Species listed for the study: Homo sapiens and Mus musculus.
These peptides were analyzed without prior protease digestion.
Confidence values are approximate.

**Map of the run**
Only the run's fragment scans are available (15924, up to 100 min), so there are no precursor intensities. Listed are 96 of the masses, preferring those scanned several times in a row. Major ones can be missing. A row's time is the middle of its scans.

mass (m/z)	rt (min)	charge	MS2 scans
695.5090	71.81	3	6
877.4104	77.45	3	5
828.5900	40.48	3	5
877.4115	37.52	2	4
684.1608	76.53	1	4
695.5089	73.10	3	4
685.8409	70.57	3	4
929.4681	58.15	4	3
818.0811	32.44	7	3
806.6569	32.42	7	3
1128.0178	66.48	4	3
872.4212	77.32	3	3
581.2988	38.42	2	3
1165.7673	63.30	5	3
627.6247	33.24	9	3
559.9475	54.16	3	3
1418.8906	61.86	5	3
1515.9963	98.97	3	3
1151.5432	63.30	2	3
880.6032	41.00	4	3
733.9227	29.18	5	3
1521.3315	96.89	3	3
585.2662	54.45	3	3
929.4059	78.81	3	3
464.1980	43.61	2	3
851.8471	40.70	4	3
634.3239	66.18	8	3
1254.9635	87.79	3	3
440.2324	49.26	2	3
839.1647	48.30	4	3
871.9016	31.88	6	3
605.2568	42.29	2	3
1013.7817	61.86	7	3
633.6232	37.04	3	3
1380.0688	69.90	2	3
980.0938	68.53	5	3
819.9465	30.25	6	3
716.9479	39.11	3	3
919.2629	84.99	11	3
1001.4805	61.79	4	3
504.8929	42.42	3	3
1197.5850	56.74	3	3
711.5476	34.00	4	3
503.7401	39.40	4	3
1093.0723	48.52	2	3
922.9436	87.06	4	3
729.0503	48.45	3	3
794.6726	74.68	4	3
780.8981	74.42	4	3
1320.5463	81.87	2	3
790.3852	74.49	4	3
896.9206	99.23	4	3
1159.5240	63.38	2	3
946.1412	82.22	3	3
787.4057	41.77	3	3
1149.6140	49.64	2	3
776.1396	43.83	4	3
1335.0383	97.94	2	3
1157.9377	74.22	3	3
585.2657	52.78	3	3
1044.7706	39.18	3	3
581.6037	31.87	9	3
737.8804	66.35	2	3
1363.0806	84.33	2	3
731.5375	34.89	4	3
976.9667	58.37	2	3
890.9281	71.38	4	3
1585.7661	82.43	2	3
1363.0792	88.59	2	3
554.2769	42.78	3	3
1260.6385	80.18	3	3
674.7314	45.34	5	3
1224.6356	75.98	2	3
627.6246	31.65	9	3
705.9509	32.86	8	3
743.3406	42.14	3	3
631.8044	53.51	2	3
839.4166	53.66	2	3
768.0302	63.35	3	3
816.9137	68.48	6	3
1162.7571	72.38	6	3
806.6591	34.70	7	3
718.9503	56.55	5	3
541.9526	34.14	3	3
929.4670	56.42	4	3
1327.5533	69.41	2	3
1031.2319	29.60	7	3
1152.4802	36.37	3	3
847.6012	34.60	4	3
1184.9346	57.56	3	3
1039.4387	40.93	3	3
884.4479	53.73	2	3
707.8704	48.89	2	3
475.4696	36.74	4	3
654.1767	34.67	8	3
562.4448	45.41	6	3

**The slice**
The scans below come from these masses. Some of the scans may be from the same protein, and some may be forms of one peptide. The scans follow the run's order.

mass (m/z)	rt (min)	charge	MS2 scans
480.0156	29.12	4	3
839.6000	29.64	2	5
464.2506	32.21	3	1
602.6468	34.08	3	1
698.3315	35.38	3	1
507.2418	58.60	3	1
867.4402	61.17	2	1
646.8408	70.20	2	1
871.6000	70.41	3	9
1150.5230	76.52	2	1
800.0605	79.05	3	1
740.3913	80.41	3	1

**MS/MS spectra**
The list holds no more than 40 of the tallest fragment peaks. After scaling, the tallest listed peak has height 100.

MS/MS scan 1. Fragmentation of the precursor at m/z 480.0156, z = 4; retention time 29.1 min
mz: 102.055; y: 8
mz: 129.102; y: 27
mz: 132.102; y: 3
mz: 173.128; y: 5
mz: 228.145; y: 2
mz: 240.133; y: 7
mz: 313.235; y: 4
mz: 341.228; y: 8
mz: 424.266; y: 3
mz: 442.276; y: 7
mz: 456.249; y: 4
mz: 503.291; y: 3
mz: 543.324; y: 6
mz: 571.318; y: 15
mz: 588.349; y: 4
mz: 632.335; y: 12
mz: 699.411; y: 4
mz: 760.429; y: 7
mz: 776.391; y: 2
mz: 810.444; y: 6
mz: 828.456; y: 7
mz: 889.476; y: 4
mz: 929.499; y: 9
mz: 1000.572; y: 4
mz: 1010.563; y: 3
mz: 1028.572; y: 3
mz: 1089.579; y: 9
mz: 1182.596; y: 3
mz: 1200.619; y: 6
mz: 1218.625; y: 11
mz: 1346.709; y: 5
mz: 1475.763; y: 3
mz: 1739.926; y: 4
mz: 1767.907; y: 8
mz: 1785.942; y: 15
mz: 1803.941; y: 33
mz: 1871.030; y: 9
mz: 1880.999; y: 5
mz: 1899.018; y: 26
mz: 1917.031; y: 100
Match: RAITEKETVEKERQSI (99%)
Protein: Secretogranin-3 (Scg3, P47867, Mus musculus)
What each peak is: 102.06 = E immonium, 132.10 = y1, 228.15 = b2, 313.24 = a3, 341.23 = b3, 424.27 = b4-H2O, 442.28 = b4, 456.25 = b8-H2O++, 503.29 = y4, 543.32 = a5, 571.32 = b5, 632.34 = y5, 699.41 = b6, 760.43 = y6, 810.44 = b7-H2O, 828.46 = b7, 889.48 = y7, 929.50 = b8, 1000.57 = a9, 1010.56 = b9-H2O, 1028.57 = b9, 1089.58 = y9, 1200.62 = y10-H2O, 1218.63 = y10, 1346.71 = y11, 1475.76 = y12, 1785.94 = b15, 1917.03 = precursor

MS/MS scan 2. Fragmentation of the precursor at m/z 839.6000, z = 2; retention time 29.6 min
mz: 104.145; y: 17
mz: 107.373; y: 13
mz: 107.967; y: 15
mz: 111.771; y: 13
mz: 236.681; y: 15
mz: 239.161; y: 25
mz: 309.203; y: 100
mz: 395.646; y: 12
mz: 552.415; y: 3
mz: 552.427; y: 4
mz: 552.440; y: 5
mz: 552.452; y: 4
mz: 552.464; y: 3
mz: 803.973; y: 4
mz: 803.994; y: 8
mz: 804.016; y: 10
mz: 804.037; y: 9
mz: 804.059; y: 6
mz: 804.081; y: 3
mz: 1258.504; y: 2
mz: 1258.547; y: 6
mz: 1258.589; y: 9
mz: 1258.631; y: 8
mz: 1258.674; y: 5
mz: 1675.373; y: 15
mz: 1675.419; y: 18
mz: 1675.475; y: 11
Match: no confident match

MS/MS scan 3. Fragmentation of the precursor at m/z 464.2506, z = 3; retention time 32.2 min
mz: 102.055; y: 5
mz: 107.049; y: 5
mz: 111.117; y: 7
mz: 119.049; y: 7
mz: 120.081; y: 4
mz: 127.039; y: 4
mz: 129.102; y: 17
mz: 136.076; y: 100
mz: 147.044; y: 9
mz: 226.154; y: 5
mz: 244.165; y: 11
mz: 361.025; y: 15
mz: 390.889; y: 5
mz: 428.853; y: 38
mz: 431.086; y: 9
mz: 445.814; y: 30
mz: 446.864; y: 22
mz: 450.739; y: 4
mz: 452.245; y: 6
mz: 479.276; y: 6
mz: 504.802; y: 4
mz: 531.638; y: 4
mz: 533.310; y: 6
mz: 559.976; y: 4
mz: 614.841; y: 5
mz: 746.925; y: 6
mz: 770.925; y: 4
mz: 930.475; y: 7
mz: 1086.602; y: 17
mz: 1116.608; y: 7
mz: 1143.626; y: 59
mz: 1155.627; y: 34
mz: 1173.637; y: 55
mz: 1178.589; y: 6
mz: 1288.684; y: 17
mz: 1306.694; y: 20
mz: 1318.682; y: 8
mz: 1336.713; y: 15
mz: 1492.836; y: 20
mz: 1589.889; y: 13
Match: no peptide assigned

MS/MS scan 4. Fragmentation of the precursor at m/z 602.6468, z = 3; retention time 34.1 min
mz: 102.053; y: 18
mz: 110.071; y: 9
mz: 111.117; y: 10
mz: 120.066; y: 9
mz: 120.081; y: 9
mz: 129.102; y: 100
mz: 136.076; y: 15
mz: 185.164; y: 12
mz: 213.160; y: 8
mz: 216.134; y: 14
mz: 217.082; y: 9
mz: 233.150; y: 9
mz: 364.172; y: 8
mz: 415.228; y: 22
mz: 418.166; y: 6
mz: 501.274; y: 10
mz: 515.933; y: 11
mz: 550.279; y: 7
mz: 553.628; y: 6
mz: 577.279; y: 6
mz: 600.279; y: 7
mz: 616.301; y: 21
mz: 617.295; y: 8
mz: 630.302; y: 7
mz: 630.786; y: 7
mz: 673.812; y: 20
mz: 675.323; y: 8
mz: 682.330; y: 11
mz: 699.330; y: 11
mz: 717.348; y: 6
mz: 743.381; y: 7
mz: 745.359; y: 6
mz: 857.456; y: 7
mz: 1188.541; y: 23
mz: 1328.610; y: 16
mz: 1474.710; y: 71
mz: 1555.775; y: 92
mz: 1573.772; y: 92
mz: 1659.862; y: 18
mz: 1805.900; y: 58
Match: RESKDQLSEDASKVIT (99%)
Protein: Secretogranin-2 (Scg2, Q03517, Mus musculus)
What each peak is: 102.05 = y1-H2O, 120.07 = y1, 185.16 = int. VI-CO, 213.16 = int. VI, 216.13 = int. SK, 217.08 = int. ES, 233.15 = y2, 364.17 = b6-NH3++, 501.27 = b4, 616.30 = b5, 630.30 = b11++, 673.81 = b12++, 857.46 = b7, 1188.54 = b10, 1328.61 = b12-H2O, 1474.71 = b13, 1555.78 = b14-H2O, 1573.77 = b14

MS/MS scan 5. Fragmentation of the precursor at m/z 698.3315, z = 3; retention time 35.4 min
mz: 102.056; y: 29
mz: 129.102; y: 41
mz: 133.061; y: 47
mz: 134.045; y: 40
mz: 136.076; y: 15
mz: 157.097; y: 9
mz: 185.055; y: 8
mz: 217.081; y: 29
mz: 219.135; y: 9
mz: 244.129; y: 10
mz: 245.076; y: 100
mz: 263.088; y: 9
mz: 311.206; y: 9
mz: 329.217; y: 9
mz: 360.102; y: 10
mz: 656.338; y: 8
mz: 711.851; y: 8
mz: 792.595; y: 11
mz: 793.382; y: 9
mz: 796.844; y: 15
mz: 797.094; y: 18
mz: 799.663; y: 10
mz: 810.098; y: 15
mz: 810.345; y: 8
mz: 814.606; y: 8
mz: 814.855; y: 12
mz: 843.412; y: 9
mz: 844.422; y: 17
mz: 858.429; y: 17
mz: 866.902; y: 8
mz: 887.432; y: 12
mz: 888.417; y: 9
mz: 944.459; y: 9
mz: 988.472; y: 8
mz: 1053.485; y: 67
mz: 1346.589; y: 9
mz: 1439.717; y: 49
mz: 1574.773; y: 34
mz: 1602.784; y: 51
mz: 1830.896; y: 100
Match: VGSLKNEDTPNRQYLDED (99%)
Protein: Secretogranin-2 (Scg2, Q03517, Mus musculus)
What each peak is: 102.06 = E immonium, 129.10 = a2, 134.05 = y1, 136.08 = Y immonium, 157.10 = b2, 217.08 = int. DT, 244.13 = b3, 245.08 = y2-H2O, 263.09 = y2, 311.21 = int. SLK-H2O, 329.22 = int. SLK, 360.10 = y3-H2O, 656.34 = b12++, 711.85 = b13-NH3++, 793.38 = b14-NH3++, 843.41 = b8, 858.43 = b15++, 944.46 = b9, 988.47 = y17-H2O++, 1439.72 = b13, 1602.78 = b14, 1830.90 = b16

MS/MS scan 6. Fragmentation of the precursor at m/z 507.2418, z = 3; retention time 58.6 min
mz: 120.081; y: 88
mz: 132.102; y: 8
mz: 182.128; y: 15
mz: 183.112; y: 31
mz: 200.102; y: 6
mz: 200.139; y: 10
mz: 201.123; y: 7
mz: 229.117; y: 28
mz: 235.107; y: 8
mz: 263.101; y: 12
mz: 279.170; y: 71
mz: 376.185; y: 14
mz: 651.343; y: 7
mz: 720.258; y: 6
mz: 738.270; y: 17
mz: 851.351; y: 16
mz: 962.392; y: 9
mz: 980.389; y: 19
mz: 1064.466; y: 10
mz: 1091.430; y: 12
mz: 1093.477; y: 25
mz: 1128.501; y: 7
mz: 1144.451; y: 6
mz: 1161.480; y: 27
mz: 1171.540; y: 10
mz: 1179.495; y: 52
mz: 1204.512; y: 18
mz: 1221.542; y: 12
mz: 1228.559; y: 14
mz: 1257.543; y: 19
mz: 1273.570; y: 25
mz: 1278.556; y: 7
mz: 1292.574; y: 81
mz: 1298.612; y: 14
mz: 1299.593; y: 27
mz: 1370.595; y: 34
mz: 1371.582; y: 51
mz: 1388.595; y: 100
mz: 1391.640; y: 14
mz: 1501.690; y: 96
Match: QVQVEMDMSKPDL (35%)
Protein: Desmin (Des, P31001, Mus musculus), if the peptide is right
What each peak is: 132.10 = y1, 200.14 = a2, 229.12 = y2-H2O, 1273.57 = b11, 1292.57 = y11, 1370.60 = b12-H2O, 1371.58 = b12-NH3, 1388.60 = b12, 1391.64 = y12

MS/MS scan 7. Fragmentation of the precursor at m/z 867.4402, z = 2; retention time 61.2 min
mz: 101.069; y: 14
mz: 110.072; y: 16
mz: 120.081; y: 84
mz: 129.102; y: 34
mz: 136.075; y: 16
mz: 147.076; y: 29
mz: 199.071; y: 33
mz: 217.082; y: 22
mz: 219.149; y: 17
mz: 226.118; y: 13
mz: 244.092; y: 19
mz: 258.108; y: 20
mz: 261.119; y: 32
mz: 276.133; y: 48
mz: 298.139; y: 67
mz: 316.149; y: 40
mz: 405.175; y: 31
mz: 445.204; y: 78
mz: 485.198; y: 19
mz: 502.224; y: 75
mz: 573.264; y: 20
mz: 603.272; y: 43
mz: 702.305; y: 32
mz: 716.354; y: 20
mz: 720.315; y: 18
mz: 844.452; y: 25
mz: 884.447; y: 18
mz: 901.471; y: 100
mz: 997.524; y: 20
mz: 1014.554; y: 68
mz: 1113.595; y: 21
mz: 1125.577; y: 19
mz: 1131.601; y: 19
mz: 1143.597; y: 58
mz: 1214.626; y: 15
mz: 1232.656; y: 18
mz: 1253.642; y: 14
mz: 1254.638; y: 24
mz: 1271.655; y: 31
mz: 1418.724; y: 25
Match: ESVFQELGKLTGPSNQ (99%)
Protein: Secretogranin-2 (Scg2, Q03517, Mus musculus)
What each peak is: 101.07 = Q immonium, 120.08 = F immonium, 147.08 = y1, 199.07 = b2-H2O, 217.08 = b2, 244.09 = y2-NH3, 258.11 = int. QE, 261.12 = y2, 276.13 = int. FQ, 298.14 = b3-H2O, 316.15 = b3, 405.18 = int. FQE, 445.20 = y4, 485.20 = y5-NH3, 502.22 = y5, 573.26 = b5-H2O, 603.27 = y6, 702.31 = b6-H2O, 716.35 = y7, 720.32 = b6, 844.45 = y8, 884.45 = y9-NH3, 901.47 = y9, 997.52 = y10-NH3, 1014.55 = y10, 1113.60 = b10-H2O, 1125.58 = y11-H2O, 1131.60 = b10, 1143.60 = y11, 1232.66 = b11, 1253.64 = y12-H2O, 1254.64 = y12-NH3, 1271.66 = y12, 1418.72 = y13

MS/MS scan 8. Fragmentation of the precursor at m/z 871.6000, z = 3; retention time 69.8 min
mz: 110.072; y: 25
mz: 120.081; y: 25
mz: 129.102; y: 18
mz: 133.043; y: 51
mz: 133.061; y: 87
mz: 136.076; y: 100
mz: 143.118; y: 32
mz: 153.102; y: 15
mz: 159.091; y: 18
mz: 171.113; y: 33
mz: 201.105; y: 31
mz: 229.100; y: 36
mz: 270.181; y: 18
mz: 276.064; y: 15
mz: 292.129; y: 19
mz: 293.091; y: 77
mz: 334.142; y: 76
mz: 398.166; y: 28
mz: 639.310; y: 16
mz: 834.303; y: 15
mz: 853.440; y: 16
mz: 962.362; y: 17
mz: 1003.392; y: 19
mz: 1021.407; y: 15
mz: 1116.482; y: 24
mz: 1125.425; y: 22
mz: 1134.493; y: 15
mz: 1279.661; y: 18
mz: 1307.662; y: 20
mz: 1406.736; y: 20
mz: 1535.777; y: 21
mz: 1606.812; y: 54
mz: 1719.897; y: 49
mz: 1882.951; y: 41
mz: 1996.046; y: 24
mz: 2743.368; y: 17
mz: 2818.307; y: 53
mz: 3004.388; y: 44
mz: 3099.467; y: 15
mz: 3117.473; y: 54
Match: no peptide assigned

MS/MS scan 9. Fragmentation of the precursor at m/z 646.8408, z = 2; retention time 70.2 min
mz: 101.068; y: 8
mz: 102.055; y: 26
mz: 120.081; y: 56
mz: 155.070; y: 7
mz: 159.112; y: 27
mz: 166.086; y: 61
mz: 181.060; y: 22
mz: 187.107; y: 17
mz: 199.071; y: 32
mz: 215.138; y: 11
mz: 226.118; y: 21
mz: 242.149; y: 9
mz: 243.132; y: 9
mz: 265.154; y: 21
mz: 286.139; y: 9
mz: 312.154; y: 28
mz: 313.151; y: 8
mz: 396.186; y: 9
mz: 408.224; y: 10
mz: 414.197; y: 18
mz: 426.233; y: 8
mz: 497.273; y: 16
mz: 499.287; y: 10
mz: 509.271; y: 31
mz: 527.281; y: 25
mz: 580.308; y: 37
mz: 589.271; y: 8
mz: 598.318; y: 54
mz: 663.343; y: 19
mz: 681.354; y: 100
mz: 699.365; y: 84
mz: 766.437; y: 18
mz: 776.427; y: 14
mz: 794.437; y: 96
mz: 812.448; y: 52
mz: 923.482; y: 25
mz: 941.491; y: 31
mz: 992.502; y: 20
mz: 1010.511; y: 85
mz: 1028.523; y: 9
Match: TPQSLATLESVF (99%)
Protein: Secretogranin-2 (Scg2, Q03517, Mus musculus)
What each peak is: 102.06 = E immonium, 120.08 = F immonium, 159.11 = int. SV-CO, 166.09 = y1, 187.11 = int. SV, 215.14 = int. TL, 226.12 = int. PQ, 243.13 = int. LE, 265.15 = y2, 313.15 = int. PQS, 396.19 = b4-H2O, 414.20 = b4, 426.23 = int. PQSL, 497.27 = int. PQSLA, 499.29 = a5, 509.27 = b5-H2O, 527.28 = b5, 580.31 = b6-H2O, 598.32 = b6, 681.35 = b7-H2O, 699.37 = b7, 794.44 = b8-H2O, 812.45 = b8, 923.48 = b9-H2O, 941.49 = b9, 1010.51 = b10-H2O, 1028.52 = b10

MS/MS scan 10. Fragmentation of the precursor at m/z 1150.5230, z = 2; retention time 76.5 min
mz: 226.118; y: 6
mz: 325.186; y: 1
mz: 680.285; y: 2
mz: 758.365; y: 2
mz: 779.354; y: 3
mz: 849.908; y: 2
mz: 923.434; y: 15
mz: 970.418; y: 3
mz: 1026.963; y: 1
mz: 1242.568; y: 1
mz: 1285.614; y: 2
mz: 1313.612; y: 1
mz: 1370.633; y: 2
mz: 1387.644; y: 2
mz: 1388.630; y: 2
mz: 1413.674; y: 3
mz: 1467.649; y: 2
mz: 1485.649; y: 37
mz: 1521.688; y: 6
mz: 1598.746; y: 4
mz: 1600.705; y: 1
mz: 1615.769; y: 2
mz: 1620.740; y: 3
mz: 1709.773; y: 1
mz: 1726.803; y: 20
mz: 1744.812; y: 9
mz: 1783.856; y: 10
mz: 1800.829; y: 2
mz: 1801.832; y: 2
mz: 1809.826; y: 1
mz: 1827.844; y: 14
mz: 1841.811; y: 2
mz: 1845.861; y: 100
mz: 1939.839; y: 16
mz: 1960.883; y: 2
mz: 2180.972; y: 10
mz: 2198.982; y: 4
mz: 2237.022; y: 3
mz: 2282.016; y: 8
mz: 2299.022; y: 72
Match: no peptide assigned

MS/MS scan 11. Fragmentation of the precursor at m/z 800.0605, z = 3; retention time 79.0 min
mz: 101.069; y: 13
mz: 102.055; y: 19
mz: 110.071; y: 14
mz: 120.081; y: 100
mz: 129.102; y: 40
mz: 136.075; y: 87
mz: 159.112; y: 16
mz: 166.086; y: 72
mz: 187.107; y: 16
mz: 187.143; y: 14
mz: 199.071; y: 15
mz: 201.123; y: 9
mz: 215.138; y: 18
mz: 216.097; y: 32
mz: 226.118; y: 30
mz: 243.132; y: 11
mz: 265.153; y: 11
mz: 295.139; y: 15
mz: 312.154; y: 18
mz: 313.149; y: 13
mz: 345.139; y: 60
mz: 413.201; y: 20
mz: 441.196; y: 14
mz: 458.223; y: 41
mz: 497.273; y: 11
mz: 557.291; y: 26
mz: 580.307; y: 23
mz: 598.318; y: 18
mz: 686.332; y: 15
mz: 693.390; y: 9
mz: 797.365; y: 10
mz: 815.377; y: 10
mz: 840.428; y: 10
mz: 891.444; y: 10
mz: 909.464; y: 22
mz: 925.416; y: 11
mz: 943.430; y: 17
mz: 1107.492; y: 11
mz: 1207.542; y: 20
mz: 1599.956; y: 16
Match: TNEIVEEQYTPQSLATLESVF (99%)
Protein: Secretogranin-2 (Scg2, Q03517, Mus musculus)
What each peak is: 101.07 = Q immonium, 102.06 = E immonium, 120.08 = F immonium, 136.08 = Y immonium, 159.11 = int. SV-CO, 166.09 = y1, 187.11 = int. SV, 187.14 = int. TL-CO, 199.07 = b2-NH3, 201.12 = int. SL, 215.14 = int. TL, 216.10 = b2, 226.12 = int. PQ, 243.13 = int. EI, 265.15 = y2, 295.14 = int. PQS-H2O, 313.15 = int. PQS, 345.14 = b3, 441.20 = b4-NH3, 458.22 = b4, 497.27 = int. PQSLA, 557.29 = b5, 598.32 = int. PQSLAT, 686.33 = b6, 797.37 = b7-H2O, 815.38 = b7, 925.42 = b8-H2O, 943.43 = b8, 1207.54 = b10

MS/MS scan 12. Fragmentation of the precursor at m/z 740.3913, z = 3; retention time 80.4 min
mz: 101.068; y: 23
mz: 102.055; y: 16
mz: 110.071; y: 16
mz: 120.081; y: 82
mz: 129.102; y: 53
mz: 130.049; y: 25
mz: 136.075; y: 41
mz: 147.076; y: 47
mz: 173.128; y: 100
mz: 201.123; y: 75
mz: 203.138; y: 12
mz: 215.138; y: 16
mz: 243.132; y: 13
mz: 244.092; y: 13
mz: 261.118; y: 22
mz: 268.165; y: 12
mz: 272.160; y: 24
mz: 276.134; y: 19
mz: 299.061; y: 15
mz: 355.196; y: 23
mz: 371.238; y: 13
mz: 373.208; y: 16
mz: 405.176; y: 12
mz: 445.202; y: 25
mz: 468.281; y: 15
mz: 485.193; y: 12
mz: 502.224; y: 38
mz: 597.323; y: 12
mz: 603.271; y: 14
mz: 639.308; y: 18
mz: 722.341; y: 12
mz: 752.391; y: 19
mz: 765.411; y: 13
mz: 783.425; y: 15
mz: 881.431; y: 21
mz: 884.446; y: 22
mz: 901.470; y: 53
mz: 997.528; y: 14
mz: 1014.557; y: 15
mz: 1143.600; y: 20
Relative to scan 7, the neutral mass is about 485.29 Da heavier. The peaks in common include that scan's y1, y2, y4, y5, y6, y9, y10 and y11.
Match: SLATLESVFQELGKLTGPSNQ (99%)
Protein: Secretogranin-2 (Scg2, Q03517, Mus musculus)
What each peak is: 102.06 = E immonium, 120.08 = F immonium, 130.05 = y1-NH3, 147.08 = y1, 173.13 = a2, 201.12 = b2, 215.14 = int. TL, 243.13 = int. LE, 244.09 = y2-NH3, 261.12 = y2, 272.16 = b3, 276.13 = int. FQ, 355.20 = b4-H2O, 373.21 = b4, 405.18 = int. FQE, 445.20 = y4, 468.28 = b5-H2O, 485.19 = y5-NH3, 502.22 = y5, 597.32 = b6-H2O, 603.27 = y6, 783.43 = b8-H2O, 884.45 = y9-NH3, 901.47 = y9, 997.53 = y10-NH3, 1014.56 = y10, 1143.60 = y11

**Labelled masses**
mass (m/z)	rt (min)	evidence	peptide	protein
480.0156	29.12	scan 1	RAITEKETVEKERQSI	Scg3
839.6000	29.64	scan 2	unknown	-
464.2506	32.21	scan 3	unknown	-
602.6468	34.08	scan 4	RESKDQLSEDASKVIT	Scg2
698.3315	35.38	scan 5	VGSLKNEDTPNRQYLDED	Scg2
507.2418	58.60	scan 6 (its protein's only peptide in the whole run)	QVQVEMDMSKPDL (only a guess)	Des, if the peptide is right (rests on one peptide)
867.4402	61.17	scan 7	ESVFQELGKLTGPSNQ	Scg2
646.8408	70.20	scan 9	TPQSLATLESVF	Scg2
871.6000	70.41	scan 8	unknown	-
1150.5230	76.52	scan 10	unknown	-
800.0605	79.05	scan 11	TNEIVEEQYTPQSLATLESVF	Scg2
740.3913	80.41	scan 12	SLATLESVFQELGKLTGPSNQ	Scg2

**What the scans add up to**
- Scans 4, 5, 7, 9, 11 and 12: 6 peptides of Secretogranin-2 (Scg2, Q03517, Mus musculus). These scans cover residues 184-216, 299-314 and 571-588 of its 617 residues.